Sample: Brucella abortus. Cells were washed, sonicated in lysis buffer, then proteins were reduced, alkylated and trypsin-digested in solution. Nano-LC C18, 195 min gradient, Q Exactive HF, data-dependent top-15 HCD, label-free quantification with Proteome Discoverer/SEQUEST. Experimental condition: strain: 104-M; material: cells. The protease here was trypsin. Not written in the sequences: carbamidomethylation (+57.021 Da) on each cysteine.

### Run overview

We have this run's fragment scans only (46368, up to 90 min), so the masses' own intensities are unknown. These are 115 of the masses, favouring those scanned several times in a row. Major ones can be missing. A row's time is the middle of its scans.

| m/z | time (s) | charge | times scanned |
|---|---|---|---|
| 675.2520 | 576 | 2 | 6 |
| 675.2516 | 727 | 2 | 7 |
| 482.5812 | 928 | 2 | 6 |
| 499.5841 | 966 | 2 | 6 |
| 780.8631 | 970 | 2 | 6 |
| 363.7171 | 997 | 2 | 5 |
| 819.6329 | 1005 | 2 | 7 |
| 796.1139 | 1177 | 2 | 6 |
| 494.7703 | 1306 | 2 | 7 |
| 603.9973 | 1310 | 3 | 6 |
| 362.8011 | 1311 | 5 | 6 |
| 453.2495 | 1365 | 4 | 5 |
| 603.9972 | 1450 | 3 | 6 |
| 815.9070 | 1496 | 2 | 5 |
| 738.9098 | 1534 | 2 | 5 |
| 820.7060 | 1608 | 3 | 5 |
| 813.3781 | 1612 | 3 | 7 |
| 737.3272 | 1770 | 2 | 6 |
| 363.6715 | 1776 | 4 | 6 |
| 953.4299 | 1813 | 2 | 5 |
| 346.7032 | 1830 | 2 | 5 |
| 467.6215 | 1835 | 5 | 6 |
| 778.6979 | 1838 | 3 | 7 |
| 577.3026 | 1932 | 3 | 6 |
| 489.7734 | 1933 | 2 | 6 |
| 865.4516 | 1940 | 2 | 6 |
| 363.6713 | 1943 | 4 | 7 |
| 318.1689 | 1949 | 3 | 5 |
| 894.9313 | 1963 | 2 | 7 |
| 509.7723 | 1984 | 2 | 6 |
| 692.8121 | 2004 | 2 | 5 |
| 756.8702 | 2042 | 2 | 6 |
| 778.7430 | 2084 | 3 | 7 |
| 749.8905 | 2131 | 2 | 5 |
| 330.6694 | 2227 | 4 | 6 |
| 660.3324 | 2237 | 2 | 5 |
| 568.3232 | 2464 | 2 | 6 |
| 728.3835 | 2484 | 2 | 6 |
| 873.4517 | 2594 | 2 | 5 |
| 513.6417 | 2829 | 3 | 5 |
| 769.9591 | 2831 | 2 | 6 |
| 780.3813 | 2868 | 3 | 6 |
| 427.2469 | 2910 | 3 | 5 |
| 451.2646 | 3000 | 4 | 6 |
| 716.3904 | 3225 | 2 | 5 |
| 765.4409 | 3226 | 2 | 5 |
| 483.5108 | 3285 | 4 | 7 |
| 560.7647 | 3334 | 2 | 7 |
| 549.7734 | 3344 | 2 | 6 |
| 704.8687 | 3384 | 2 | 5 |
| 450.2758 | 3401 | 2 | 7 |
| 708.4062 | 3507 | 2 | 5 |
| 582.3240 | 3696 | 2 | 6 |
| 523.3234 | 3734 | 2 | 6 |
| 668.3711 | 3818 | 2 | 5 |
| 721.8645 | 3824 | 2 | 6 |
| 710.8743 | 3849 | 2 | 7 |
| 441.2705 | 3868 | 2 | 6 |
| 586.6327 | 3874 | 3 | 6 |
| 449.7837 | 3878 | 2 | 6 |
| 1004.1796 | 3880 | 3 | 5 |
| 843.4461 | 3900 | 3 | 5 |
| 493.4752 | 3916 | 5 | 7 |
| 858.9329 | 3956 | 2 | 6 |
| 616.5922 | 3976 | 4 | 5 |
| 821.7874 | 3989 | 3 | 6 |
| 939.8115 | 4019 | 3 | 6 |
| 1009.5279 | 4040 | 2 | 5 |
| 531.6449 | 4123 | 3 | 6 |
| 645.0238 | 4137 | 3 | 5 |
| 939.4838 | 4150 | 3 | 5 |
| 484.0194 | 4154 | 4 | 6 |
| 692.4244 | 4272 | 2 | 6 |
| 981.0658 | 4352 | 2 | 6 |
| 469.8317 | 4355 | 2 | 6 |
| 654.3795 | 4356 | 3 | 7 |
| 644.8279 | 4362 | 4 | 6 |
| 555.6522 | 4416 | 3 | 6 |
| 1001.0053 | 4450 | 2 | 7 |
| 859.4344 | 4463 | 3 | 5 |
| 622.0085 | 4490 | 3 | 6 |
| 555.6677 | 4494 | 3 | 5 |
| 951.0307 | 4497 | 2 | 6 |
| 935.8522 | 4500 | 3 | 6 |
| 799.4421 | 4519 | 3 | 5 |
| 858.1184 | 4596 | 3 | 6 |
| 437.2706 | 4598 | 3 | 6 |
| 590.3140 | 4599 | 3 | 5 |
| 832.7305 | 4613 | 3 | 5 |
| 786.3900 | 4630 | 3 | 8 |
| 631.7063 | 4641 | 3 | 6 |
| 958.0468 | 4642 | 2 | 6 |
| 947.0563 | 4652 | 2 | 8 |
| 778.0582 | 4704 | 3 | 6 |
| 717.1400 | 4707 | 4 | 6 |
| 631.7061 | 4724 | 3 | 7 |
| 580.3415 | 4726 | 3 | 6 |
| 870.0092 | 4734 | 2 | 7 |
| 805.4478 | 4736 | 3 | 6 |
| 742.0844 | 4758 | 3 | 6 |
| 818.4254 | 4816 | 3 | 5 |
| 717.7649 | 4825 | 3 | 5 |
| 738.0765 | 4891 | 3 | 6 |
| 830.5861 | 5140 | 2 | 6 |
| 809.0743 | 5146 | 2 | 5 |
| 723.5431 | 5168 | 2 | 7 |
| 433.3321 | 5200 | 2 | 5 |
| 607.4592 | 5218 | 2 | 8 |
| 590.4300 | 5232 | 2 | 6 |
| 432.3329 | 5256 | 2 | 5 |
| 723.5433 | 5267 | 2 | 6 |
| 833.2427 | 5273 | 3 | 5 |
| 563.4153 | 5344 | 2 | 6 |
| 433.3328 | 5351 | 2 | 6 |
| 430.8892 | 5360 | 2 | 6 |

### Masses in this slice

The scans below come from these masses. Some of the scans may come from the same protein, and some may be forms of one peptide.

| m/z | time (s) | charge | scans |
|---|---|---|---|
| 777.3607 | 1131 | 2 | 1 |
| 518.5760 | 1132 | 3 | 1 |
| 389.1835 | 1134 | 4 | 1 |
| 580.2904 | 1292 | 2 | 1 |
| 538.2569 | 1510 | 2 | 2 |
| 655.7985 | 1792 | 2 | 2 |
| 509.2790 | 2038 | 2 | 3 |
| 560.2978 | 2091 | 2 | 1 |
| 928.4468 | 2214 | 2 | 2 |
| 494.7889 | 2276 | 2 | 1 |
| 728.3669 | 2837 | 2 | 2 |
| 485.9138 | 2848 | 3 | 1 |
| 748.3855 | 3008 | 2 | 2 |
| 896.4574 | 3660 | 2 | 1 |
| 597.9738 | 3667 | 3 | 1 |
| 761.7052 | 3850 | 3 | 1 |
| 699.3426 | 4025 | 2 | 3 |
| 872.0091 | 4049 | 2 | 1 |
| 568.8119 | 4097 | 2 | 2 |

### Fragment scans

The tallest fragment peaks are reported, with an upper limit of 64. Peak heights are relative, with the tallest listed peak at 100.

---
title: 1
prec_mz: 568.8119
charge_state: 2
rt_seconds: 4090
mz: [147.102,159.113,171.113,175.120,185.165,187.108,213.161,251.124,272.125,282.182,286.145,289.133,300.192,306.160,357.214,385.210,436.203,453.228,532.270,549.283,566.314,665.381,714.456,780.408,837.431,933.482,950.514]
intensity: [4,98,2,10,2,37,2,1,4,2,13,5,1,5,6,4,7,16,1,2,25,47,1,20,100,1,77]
Proposed sequence: SVIGDVLFMR, secure, 99%
Annotation: 837.431 [y(7)]; 159.113 [a(2)]; 950.514 [y(8)]; 665.381 [y(5)]; 187.108 [b(2)]; 566.314 [y(4)]; 780.408 [y(6)]; 453.228 [y(3)]; 175.120 [y(1)]; 436.203 [y(3)-NH3]; 357.214 [b(4)]; 289.133 [y(2)-NH3]; 306.160 [y(2)]; 385.210 [internal VIGD]; 272.125 [internal GDV]; 185.165 [internal VI-CO]; 171.113 [internal IG]; 282.182 [b(3)-H2O]; 213.161 [internal VI]; 549.283 [y(4)-NH3]; 300.192 [b(3)]; 933.482 [y(8)-NH3]

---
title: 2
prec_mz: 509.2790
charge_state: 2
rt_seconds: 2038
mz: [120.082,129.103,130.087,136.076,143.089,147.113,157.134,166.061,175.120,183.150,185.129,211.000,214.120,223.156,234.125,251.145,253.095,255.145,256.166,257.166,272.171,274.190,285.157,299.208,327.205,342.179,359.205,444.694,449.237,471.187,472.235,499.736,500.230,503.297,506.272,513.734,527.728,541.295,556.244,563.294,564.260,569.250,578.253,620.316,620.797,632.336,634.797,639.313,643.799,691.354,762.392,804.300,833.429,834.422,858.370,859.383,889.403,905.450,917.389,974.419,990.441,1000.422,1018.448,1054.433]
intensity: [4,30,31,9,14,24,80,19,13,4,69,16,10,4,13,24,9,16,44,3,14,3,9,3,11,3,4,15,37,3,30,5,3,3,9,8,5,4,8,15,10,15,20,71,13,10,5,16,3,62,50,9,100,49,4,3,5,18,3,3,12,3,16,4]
Proposed sequence: AIAAAGGFSPR, secure, 99%
Annotation: 833.429 [y(9)]; 157.134 [a(2)]; 620.316 [y(6)]; 185.129 [b(2)]; 691.354 [y(7)]; 762.392 [y(8)]; 256.166 [b(3)]; 255.145 [y(2)-NH3]; 563.294 [y(5)]; 272.171 [y(2)]; 175.120 [y(1)]; 327.205 [b(4)]; 214.120 [internal AAA]; 506.272 [y(4)]; 359.205 [y(3)]; 120.082 [immonium F]; 299.208 [a(4)]; 342.179 [y(3)-NH3]

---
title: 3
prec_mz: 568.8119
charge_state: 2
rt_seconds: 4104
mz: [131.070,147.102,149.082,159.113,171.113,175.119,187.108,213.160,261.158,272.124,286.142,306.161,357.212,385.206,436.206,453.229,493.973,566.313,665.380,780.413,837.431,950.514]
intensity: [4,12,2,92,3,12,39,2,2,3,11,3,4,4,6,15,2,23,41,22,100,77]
Same precursor as scan 1 and at about the same time. Shared peaks include that scan's y(1), y(2), y(3), y(4), y(5), y(6), y(7) and y(8).
Proposed sequence: SVIGDVLFMR, secure, 99%
Annotation: 837.431 [y(7)]; 159.113 [a(2)]; 950.514 [y(8)]; 665.380 [y(5)]; 187.108 [b(2)]; 566.313 [y(4)]; 780.413 [y(6)]; 453.229 [y(3)]; 175.119 [y(1)]; 286.142 [internal IGD]; 436.206 [y(3)-NH3]; 385.206 [internal VIGD]; 357.212 [b(4)]; 306.161 [y(2)]; 171.113 [internal IG]; 272.124 [internal GDV]; 261.158 [internal LF]; 213.160 [internal VI]

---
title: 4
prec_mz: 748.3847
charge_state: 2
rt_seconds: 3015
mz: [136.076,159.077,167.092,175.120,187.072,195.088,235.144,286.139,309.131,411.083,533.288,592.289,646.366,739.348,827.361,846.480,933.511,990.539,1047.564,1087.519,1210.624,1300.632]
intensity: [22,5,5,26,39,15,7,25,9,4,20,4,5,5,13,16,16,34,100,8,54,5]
Proposed sequence: GEVYGGSVTIGMAVR, secure, 99%
Annotation: 1047.564 [y(11)]; 1210.624 [y(12)]; 187.072 [b(2)]; 990.539 [y(10)]; 175.120 [y(1)]; 286.139 [b(3)]; 136.076 [immonium Y]; 533.288 [y(5)]; 846.480 [y(8)]; 933.511 [y(9)]; 159.077 [a(2)]; 646.366 [y(6)]

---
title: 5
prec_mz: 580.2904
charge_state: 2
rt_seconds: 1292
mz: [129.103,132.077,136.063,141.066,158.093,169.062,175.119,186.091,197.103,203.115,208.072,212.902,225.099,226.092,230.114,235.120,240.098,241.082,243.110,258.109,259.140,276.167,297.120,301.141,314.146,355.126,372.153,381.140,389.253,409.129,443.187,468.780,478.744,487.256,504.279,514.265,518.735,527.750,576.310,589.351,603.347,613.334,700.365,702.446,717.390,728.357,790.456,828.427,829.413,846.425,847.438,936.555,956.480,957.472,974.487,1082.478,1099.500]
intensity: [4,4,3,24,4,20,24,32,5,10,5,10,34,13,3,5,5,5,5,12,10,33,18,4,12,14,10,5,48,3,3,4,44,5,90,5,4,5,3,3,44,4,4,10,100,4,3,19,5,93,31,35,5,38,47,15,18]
Proposed sequence: ANQENVDITR, secure, 99%
Annotation: 717.390 [y(6)]; 846.425 [y(7)]; 504.279 [y(4)]; 389.253 [y(3)]; 974.487 [y(8)]; 478.744 [y(8)-H2O++]; 603.347 [y(5)]; 957.472 [y(8)-NH3]; 276.167 [y(2)]; 175.119 [y(1)]; 169.062 [b(2)-NH3]; 828.427 [y(7)-H2O]; 297.120 [b(3)-NH3]; 314.146 [b(3)]; 258.109 [internal QE]; 259.140 [y(2)-NH3]; 372.153 [internal NQE]; 243.110 [internal NQ]; 956.480 [y(8)-H2O]; 487.256 [y(4)-NH3]; 240.098 [internal QE-H2O]; 829.413 [y(7)-NH3]; 700.365 [y(6)-NH3]; 158.093 [a(2)]; 443.187 [b(4)]; 230.114 [internal QE-CO]

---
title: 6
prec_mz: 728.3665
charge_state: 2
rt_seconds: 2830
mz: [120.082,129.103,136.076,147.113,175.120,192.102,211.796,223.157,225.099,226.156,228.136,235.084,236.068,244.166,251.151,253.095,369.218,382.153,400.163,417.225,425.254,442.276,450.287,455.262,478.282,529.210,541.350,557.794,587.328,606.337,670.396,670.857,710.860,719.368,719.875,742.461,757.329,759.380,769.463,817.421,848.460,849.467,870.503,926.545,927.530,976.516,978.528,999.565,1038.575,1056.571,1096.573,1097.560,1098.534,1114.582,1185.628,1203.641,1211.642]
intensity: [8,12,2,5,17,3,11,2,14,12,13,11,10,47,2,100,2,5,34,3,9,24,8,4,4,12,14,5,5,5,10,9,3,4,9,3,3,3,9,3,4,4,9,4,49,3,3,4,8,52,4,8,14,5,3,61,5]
Proposed sequence: DHFEGTVEVPGLR, secure, 99%
Annotation: 253.095 [b(2)]; 1203.641 [y(11)]; 1056.571 [y(10)]; 927.530 [y(9)]; 400.163 [b(3)]; 442.276 [y(4)]; 175.120 [y(1)]; 541.350 [y(5)]; 225.099 [a(2)]; 529.210 [b(4)]; 235.084 [b(2)-H2O]; 670.396 [y(6)]; 425.254 [y(4)-NH3]; 870.503 [y(8)]; 769.463 [y(7)]; 670.857 [y(12)++]; 120.082 [immonium F]; 1038.575 [y(10)-H2O]; 382.153 [b(3)-H2O]; 719.368 [prec-H2O++]; 455.262 [y(9)-H2O++]; 1185.628 [y(11)-H2O]

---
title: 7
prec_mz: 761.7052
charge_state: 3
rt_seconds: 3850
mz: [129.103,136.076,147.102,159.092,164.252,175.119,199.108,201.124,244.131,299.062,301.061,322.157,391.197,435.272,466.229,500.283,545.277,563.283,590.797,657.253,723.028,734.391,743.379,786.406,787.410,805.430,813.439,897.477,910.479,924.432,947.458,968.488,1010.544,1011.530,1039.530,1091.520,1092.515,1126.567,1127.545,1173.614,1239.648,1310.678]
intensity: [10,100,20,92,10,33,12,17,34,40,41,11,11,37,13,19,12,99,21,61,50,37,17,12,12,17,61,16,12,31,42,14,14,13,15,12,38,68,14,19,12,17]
Proposed sequence: none found

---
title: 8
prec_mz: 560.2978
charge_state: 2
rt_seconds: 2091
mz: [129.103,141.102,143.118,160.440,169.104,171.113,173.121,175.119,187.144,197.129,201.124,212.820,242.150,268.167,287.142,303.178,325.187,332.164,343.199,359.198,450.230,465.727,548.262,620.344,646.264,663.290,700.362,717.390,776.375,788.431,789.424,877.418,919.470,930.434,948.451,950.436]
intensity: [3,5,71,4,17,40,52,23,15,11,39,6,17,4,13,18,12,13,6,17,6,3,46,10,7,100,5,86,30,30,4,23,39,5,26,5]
Proposed sequence: SLMAPAVSTSR, secure, 99%
Annotation: 717.390 [y(7)]; 201.124 [b(2)]; 919.470 [y(9)]; 788.431 [y(8)]; 175.119 [y(1)]; 359.198 [y(7)++]; 332.164 [b(3)]; 620.344 [y(6)]; 450.230 [y(4)]; 700.362 [y(7)-NH3]; 268.167 [internal PAV]

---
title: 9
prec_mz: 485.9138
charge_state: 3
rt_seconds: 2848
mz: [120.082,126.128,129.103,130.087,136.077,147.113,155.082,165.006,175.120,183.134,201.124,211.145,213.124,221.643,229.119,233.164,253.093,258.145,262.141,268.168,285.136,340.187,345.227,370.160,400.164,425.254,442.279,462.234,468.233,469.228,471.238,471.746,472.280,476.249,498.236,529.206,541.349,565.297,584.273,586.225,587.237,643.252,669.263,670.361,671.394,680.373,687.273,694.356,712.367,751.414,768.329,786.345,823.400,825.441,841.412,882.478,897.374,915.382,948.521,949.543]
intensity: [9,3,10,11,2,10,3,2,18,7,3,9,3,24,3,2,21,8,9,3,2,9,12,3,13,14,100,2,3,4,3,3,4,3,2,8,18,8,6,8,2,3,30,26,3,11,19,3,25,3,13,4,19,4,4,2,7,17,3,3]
Same neutral mass as scan 6, in a different charge state and at about the same time. The peaks in common include that scan's b(2), b(3), b(4), y(1), y(4) and y(5).
Proposed sequence: DHFEGTVEVPGLR, secure, 99%
Annotation: 442.279 [y(4)]; 669.263 [b(6)-H2O]; 221.643 [y(4)++]; 253.093 [b(2)]; 687.273 [b(6)]; 175.120 [y(1)]; 541.349 [y(5)]; 915.382 [b(8)]; 425.254 [y(4)-NH3]; 768.329 [b(7)-H2O]; 400.164 [b(3)]; 345.227 [y(3)]; 120.082 [immonium F]; 258.145 [internal GTV]; 529.206 [b(4)]; 586.225 [b(5)]; 897.374 [b(8)-H2O]; 786.345 [b(7)]; 155.082 [internal PG]; 201.124 [internal TV]; 229.119 [internal VE]; 268.168 [internal PGL]; 285.136 [internal HF]

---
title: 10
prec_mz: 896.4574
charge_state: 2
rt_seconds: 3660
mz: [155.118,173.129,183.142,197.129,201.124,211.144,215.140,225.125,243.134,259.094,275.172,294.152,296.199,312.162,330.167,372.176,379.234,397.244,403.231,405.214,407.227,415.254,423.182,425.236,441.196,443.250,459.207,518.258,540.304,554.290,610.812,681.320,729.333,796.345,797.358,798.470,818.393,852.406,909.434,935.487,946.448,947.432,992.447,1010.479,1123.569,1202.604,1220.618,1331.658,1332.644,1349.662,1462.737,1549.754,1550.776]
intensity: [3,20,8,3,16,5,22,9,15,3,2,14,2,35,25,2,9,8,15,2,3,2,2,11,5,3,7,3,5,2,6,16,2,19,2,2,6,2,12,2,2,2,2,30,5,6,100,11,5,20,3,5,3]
Proposed sequence: ELSIEPITLDYDGAQK, secure, 99%
Annotation: 1220.618 [y(11)]; 1010.479 [y(9)]; 330.167 [b(3)]; 215.140 [a(2)]; 1349.662 [y(12)]; 173.129 [internal LS-CO]; 796.345 [y(7)]; 681.320 [y(6)]; 201.124 [internal LS]; 403.231 [y(4)]; 243.134 [b(2)]; 909.434 [y(8)]; 1331.658 [y(12)-H2O]; 425.236 [b(4)-H2O]; 225.125 [b(2)-H2O]; 610.812 [y(11)++]; 1202.604 [y(11)-H2O]; 1123.569 [y(10)]; 211.144 [internal PI]; 540.304 [internal PITLD]; 1332.644 [y(12)-NH3]; 518.258 [y(5)]; 1462.737 [y(13)]; 443.250 [b(4)]; 415.254 [a(4)]; 275.172 [y(2)]

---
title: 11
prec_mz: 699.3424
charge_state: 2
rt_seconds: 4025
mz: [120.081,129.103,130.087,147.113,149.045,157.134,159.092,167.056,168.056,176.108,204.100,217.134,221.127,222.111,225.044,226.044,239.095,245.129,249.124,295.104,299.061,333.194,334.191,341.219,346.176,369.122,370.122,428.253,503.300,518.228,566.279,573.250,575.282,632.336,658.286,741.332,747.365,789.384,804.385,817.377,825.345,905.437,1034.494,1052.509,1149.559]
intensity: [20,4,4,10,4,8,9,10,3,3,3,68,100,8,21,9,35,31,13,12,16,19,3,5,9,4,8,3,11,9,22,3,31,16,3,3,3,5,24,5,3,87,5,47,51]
Proposed sequence: TFPFTGDEGLWK, secure, 99%
Annotation: 221.127 [a(2)]; 905.437 [y(8)]; 217.134 [internal FP-CO]; 1149.559 [y(10)]; 1052.509 [y(9)]; 575.282 [y(10)++]; 245.129 [internal FP]; 804.385 [y(7)]; 566.279 [y(10)-H2O++]; 120.081 [immonium F]; 333.194 [y(2)]; 632.336 [y(5)]; 249.124 [b(2)]; 503.300 [y(4)]; 147.113 [y(1)]; 518.228 [internal PFTGD]; 159.092 [immonium W]; 346.176 [b(3)]; 1034.494 [y(9)-H2O]; 130.087 [y(1)-NH3]; 129.103 [y(1)-H2O]; 747.365 [y(6)]

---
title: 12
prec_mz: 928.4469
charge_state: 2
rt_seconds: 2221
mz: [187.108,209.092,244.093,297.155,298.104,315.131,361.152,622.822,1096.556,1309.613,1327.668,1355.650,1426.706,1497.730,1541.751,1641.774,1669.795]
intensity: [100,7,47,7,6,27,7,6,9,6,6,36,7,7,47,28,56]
Proposed sequence: ENADYVGEKFAEEARK, uncertain, 60%; alternatively something else, uncertain, 40%
Annotation: 244.093 [b(2)]; 1541.751 [y(13)]; 315.131 [b(3)]; 1426.706 [y(12)]; 298.104 [b(3)-NH3]

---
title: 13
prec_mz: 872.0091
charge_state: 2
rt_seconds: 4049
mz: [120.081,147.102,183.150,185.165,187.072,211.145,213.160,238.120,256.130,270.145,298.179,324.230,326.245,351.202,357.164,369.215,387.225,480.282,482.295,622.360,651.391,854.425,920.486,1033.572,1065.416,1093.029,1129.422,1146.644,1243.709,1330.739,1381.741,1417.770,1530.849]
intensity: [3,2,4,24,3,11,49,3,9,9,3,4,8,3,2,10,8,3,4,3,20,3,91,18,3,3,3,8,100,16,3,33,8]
Proposed sequence: VLISSPILPGDTLYVR, secure, 99%
Annotation: 1243.709 [y(11)]; 920.486 [y(8)]; 213.160 [b(2)]; 1417.770 [y(13)]; 185.165 [a(2)]; 651.391 [y(5)]; 1033.572 [y(9)]; 1330.739 [y(12)]; 211.145 [internal PI]; 1146.644 [y(10)]; 326.245 [b(3)]; 1530.849 [y(14)]; 482.295 [b(5)-H2O]; 183.150 [internal PI-CO]; 324.230 [internal PIL]; 622.360 [y(11)++]; 298.179 [internal SPI]

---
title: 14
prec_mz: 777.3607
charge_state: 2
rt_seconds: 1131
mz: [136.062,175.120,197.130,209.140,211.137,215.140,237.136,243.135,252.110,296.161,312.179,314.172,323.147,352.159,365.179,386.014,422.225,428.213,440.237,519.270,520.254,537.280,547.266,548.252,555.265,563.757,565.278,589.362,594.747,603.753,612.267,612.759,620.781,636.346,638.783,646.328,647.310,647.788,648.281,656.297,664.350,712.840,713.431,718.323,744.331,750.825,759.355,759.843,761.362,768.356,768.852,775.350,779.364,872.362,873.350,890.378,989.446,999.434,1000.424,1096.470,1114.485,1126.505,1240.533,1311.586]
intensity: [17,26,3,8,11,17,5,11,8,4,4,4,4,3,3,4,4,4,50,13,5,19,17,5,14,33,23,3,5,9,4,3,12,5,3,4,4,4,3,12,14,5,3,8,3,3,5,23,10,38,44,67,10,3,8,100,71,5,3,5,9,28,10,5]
Proposed sequence: ELANHVDGYDQHR, secure, 99%
Annotation: 890.378 [y(7)]; 989.446 [y(8)]; 775.350 [y(6)]; 440.237 [y(3)]; 768.852 [prec-NH3++]; 768.356 [prec-H2O++]; 563.757 [y(9)++]; 1126.505 [y(9)]; 175.120 [y(1)]; 565.278 [b(5)]; 537.280 [a(5)]; 547.266 [b(5)-H2O]; 215.140 [a(2)]; 664.350 [b(6)]; 555.265 [y(4)]; 620.781 [y(10)++]; 656.297 [y(11)++]; 243.135 [b(2)]; 779.364 [b(7)]; 761.362 [b(7)-H2O]; 1114.485 [b(10)]; 252.110 [internal NH]; 209.140 [internal HV-CO]; 873.350 [y(7)-NH3]; 718.323 [y(5)]; 712.840 [y(12)++]; 237.136 [internal HV]; 548.252 [b(5)-NH3]; 1096.470 [b(10)-H2O]; 636.346 [a(6)]; 1311.586 [y(11)]; 312.179 [y(2)]; 422.225 [y(3)-H2O]; 323.147 [internal ANH]; 428.213 [b(4)]; 646.328 [b(6)-H2O]; 296.161 [b(3)-H2O]; 314.172 [b(3)]; 647.788 [y(11)-NH3++]; 647.310 [b(6)-NH3]; 612.267 [y(10)-NH3++]; 872.362 [y(7)-H2O]

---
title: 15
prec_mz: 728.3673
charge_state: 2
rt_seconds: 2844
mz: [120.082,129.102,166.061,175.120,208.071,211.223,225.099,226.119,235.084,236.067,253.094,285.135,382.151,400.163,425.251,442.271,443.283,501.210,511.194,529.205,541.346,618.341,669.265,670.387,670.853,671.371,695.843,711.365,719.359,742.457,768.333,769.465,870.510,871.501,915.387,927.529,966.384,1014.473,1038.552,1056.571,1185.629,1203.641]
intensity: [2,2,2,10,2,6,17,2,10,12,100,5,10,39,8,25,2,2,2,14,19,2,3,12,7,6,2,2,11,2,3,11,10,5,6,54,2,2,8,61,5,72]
Same neutral mass as scan 9, in a different charge state and at about the same time. Recurring here: that scan's b(2), b(3), b(4), b(8), y(1) and y(5).
Proposed sequence: DHFEGTVEVPGLR, secure, 99%
Annotation: 253.094 [b(2)]; 1203.641 [y(11)]; 1056.571 [y(10)]; 927.529 [y(9)]; 400.163 [b(3)]; 541.346 [y(5)]; 225.099 [a(2)]; 529.205 [b(4)]; 670.387 [y(6)]; 769.465 [y(7)]; 719.359 [prec-H2O++]; 175.120 [y(1)]; 870.510 [y(8)]; 235.084 [b(2)-H2O]; 382.151 [b(3)-H2O]; 1038.552 [y(10)-H2O]; 425.251 [y(4)-NH3]; 670.853 [y(12)++]; 915.387 [b(8)]; 1185.629 [y(11)-H2O]; 285.135 [internal HF]; 669.265 [b(6)-H2O]; 768.333 [b(7)-H2O]; 120.082 [immonium F]; 511.194 [b(4)-H2O]; 501.210 [a(4)]

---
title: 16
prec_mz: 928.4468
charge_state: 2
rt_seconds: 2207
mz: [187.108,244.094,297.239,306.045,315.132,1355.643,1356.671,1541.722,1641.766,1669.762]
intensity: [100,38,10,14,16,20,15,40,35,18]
Proposed sequence: ENADYVGEKFAEEARK, uncertain, 60%; alternatively something else, uncertain, 40%
Annotation: 244.094 [b(2)]; 315.132 [b(3)]

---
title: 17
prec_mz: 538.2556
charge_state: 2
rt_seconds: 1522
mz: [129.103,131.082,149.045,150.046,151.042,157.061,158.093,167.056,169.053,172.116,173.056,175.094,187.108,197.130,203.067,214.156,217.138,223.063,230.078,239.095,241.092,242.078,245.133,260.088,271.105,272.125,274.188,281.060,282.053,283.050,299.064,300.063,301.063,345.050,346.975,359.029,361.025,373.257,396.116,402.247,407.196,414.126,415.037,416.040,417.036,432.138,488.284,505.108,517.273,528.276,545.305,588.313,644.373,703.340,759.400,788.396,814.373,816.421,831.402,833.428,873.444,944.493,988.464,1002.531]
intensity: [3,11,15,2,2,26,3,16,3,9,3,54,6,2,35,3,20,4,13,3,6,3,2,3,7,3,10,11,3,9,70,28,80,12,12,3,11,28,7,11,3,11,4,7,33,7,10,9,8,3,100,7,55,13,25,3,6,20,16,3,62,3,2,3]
Proposed sequence: SDGGDVGDVVR, secure, 99%
Annotation: 545.305 [y(5)]; 873.444 [y(9)]; 644.373 [y(6)]; 203.067 [b(2)]; 373.257 [y(3)]; 759.400 [y(7)]; 816.421 [y(8)]; 230.078 [internal DGG]; 414.126 [b(5)-H2O]; 274.188 [y(2)]; 488.284 [y(4)]; 432.138 [b(5)]; 260.088 [b(3)]; 272.125 [internal GDV]; 158.093 [y(1)-NH3]; 242.078 [b(3)-H2O]; 528.276 [y(5)-NH3]; 988.464 [y(10)]

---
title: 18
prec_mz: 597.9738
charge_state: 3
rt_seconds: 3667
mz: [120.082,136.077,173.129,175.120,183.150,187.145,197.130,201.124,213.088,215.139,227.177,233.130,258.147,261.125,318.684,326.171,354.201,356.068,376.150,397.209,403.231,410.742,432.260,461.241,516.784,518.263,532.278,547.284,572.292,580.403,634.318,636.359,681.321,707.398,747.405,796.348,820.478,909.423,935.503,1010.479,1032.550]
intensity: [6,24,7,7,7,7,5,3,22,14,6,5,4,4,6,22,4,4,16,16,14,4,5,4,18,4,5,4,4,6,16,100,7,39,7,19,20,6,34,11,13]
Same neutral mass as scan 10, in a different charge state and at about the same time. Shared peaks include scan 10's y(4), y(5), y(6), y(7), y(8) and y(9).
Proposed sequence: ELSIEPITLDYDGAQK, probable, 90%
Annotation: 136.077 [immonium Y]; 796.348 [y(7)]; 215.139 [a(2)]; 403.231 [y(4)]; 1010.479 [y(9)]; 681.321 [y(6)]; 909.423 [y(8)]; 518.263 [y(5)]; 572.292 [b(5)]; 258.147 [y(2)-NH3]
Probably mixed in: ADSNDAALTGMLSDVASR/3 at m/z 598.62, with 175.120 [y(1)]; 432.260 [y(4)]; 547.284 [y(5)]; 634.318 [y(6)]; 747.405 [y(7)]

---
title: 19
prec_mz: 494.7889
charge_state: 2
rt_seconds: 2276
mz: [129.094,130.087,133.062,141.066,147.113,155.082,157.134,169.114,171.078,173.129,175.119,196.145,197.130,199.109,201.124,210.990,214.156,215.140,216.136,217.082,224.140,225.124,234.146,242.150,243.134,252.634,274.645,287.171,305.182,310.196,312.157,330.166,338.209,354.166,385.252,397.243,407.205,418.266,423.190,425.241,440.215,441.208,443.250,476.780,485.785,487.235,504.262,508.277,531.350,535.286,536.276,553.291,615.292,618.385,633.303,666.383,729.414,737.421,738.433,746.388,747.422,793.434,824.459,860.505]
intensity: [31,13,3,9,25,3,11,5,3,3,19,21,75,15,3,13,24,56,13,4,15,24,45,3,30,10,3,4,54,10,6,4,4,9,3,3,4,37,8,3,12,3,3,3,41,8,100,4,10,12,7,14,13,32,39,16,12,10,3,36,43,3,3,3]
Proposed sequence: QLESIIASK, secure, 99%
Annotation: 215.140 [internal LE-CO]; 305.182 [y(3)]; 234.146 [y(2)]; 747.422 [y(7)]; 485.785 [prec-H2O++]; 418.266 [y(4)]; 618.385 [y(6)]; 243.134 [internal LE]; 147.113 [y(1)]; 214.156 [a(2)]; 225.124 [b(2)-NH3]; 666.383 [b(6)-H2O]; 224.140 [b(2)-H2O]; 553.291 [b(5)-H2O]; 130.087 [y(1)-NH3]; 216.136 [y(2)-H2O]; 729.414 [y(7)-H2O]; 440.215 [b(4)-H2O]; 531.350 [y(5)]; 737.421 [b(7)-H2O]; 354.166 [b(3)-NH3]; 312.157 [internal LES-H2O]; 330.166 [internal LES]; 287.171 [y(3)-H2O]; 217.082 [internal ES]; 201.124 [y(4)-NH3++]; 242.150 [b(2)]; 443.250 [internal LESI]; 860.505 [y(8)]; 824.459 [b(8)-H2O]

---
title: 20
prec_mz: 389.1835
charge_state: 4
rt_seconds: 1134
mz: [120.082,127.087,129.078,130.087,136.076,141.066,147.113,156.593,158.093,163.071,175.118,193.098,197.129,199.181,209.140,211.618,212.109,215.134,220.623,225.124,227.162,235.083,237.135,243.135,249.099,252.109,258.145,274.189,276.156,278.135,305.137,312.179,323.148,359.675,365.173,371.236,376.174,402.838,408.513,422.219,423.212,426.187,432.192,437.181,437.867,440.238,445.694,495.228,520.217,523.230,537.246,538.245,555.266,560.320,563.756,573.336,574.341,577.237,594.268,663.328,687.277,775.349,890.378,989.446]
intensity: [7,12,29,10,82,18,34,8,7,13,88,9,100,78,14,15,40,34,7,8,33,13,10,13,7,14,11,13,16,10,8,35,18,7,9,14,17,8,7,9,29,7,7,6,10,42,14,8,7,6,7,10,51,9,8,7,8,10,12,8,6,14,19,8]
Same neutral mass as scan 14, at another charge and at about the same time. The peaks in common include scan 14's y(1), y(2), y(3), y(4), y(6), y(7), y(8) and y(9)++.
Proposed sequence: ELANHVDGYDQHR, secure, 99%
Annotation: 175.118 [y(1)]; 136.076 [immonium Y]; 555.266 [y(4)]; 440.238 [y(3)]; 212.109 [y(3)-NH3++]; 312.179 [y(2)]; 423.212 [y(3)-NH3]; 890.378 [y(7)]; 323.148 [internal ANH]; 376.174 [y(9)+++]; 775.349 [y(6)]; 252.109 [internal NH]; 445.694 [y(7)++]; 209.140 [internal HV-CO]; 243.135 [b(2)]; 237.135 [internal HV]; 278.135 [y(4)++]; 437.867 [y(11)+++]; 422.219 [internal ANHV]; 563.756 [y(9)++]; 156.593 [y(2)++]; 225.124 [b(2)-H2O]; 989.446 [y(8)]; 495.228 [y(8)++]; 220.623 [y(3)++]; 158.093 [y(1)-NH3]; 437.181 [y(7)-NH3++]

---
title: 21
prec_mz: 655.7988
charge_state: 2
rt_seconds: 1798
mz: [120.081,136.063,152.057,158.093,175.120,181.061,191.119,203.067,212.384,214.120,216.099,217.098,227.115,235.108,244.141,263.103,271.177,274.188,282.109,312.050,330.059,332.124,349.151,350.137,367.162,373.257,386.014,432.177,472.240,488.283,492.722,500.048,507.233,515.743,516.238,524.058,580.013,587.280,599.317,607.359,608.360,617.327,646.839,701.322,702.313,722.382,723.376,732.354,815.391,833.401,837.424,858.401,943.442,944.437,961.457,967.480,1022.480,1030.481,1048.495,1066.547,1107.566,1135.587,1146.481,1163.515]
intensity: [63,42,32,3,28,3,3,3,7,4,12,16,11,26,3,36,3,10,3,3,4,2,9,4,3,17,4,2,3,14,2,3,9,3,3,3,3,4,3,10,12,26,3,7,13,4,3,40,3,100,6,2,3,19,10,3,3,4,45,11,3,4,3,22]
Proposed sequence: FDSQTDEDVVR, secure, 99%
Annotation: 833.401 [y(7)]; 120.081 [immonium F]; 1048.495 [y(9)]; 732.354 [y(6)]; 263.103 [b(2)]; 175.120 [y(1)]; 617.327 [y(5)]; 235.108 [a(2)]; 1163.515 [y(10)]; 944.437 [y(8)-NH3]; 373.257 [y(3)]; 488.283 [y(4)]; 216.099 [internal SQ]; 274.188 [y(2)]; 961.457 [y(8)]; 350.137 [b(3)]; 1030.481 [y(9)-H2O]; 203.067 [internal DS]; 515.743 [y(9)-H2O++]; 599.317 [y(5)-H2O]; 815.391 [y(7)-H2O]; 516.238 [y(9)-NH3++]; 158.093 [y(1)-NH3]; 943.442 [y(8)-H2O]; 332.124 [b(3)-H2O]

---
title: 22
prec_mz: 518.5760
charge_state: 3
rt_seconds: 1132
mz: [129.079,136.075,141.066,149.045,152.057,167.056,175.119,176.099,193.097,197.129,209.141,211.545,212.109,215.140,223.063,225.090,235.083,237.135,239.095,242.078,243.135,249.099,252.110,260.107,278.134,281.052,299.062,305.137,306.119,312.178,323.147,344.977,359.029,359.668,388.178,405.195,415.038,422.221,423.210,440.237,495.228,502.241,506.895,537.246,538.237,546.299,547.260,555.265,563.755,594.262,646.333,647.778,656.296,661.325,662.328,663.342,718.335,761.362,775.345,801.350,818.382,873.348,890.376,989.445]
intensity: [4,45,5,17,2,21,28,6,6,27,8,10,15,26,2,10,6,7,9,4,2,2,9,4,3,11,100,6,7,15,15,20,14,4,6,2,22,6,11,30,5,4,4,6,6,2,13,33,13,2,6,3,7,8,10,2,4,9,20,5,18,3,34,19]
The same neutral mass as scan 14, at another charge and at about the same time. The peaks in common include scan 14's y(2), y(3), y(4), y(6), y(7), y(8), y(9)++ and y(11)++.
Proposed sequence: ELANHVDGYDQHR, secure, 99%
Annotation: 136.075 [immonium Y]; 890.376 [y(7)]; 555.265 [y(4)]; 440.237 [y(3)]; 175.119 [y(1)]; 215.140 [a(2)]; 775.345 [y(6)]; 989.445 [y(8)]; 818.382 [b(8)-H2O]; 312.178 [y(2)]; 323.147 [internal ANH]; 212.109 [y(3)-NH3++]; 547.260 [b(5)-H2O]; 563.755 [y(9)++]; 423.210 [y(3)-NH3]; 252.110 [internal NH]; 761.362 [b(7)-H2O]; 209.141 [internal HV-CO]; 656.296 [y(11)++]; 237.135 [internal HV]; 388.178 [y(6)++]; 646.333 [b(6)-H2O]; 538.237 [y(4)-NH3]; 495.228 [y(8)++]; 359.668 [y(5)++]; 278.134 [y(4)++]; 873.348 [y(7)-NH3]; 647.778 [y(11)-NH3++]; 243.135 [b(2)]

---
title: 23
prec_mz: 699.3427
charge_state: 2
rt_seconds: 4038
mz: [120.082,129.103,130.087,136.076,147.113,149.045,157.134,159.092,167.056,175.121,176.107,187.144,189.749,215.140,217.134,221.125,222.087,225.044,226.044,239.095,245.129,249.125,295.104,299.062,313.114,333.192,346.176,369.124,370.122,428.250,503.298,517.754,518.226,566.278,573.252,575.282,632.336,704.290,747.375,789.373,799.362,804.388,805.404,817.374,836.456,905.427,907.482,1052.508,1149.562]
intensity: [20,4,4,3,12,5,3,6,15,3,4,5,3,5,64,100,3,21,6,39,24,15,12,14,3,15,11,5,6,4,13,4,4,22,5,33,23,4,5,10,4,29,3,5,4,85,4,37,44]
Same precursor as scan 11 and at about the same time. The peaks in common include that scan's y(4), y(5), y(6), y(7), y(8), y(9), y(10) and y(10)++.
Proposed sequence: TFPFTGDEGLWK, secure, 99%
Annotation: 221.125 [a(2)]; 905.427 [y(8)]; 217.134 [internal FP-CO]; 1149.562 [y(10)]; 1052.508 [y(9)]; 575.282 [y(10)++]; 804.388 [y(7)]; 245.129 [internal FP]; 632.336 [y(5)]; 566.278 [y(10)-H2O++]; 120.082 [immonium F]; 249.125 [b(2)]; 333.192 [y(2)]; 503.298 [y(4)]; 147.113 [y(1)]; 346.176 [b(3)]; 159.092 [immonium W]; 747.375 [y(6)]; 129.103 [y(1)-H2O]; 517.754 [y(9)-H2O++]; 518.226 [internal PFTGD]; 130.087 [y(1)-NH3]

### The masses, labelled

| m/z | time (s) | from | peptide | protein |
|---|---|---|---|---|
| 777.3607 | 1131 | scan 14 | ELANHVDGYDQHR | Uncharacterized protein (Q57E21) |
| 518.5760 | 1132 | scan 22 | ELANHVDGYDQHR | Uncharacterized protein (Q57E21) |
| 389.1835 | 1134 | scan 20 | ELANHVDGYDQHR | Uncharacterized protein (Q57E21) |
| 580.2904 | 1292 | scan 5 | ANQENVDITR | Capsule polysaccharide export protein, hypothetical (Q57DW8) |
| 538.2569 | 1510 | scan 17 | SDGGDVGDVVR | Uncharacterized protein (Q57E21) |
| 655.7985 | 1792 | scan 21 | FDSQTDEDVVR | Uncharacterized protein (Q57E21) |
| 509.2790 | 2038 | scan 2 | AIAAAGGFSPR | Capsule polysaccharide export protein, hypothetical (Q57DW8) |
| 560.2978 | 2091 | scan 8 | SLMAPAVSTSR | DUF1178 family protein (Q57B18) |
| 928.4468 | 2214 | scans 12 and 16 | ENADYVGEKFAEEARK (uncertain) | DUF1178 family protein (Q57B18), if the peptide is right |
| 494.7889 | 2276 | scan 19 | QLESIIASK | Capsule polysaccharide export protein, hypothetical (Q57DW8) |
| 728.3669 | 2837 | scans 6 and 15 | DHFEGTVEVPGLR | Uncharacterized protein (Q57E21) |
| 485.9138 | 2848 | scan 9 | DHFEGTVEVPGLR | Uncharacterized protein (Q57E21) |
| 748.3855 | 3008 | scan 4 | GEVYGGSVTIGMAVR | Uncharacterized protein (Q57E21) |
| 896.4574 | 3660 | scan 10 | ELSIEPITLDYDGAQK | Uncharacterized protein (Q57E21) |
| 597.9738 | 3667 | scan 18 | ELSIEPITLDYDGAQK | Uncharacterized protein (Q57E21) |
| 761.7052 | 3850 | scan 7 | no label | - |
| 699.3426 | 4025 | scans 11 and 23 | TFPFTGDEGLWK | Uncharacterized protein (Q57E21) |
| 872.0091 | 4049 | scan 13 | VLISSPILPGDTLYVR | Capsule polysaccharide export protein, hypothetical (Q57DW8) |
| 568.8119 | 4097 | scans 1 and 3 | SVIGDVLFMR | Uncharacterized protein (Q57E21) |

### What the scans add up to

- Scans 1, 3, 4, 6, 9, 10, 11, 14, 15, 17, 18, 20, 21, 22 and 23: 8 peptides of Uncharacterized protein (BruAb1_0739, Q57E21). These scans cover residues 2-22, 27-50, 55-70, 81-93, 97-108 and 121-135 of its 196 residues.
- Scans 2, 5, 13 and 19: 4 peptides of Capsule polysaccharide export protein, hypothetical (BruAb1_0798, Q57DW8). These scans cover residues 93-101, 145-165 and 176-191 of its 195 residues.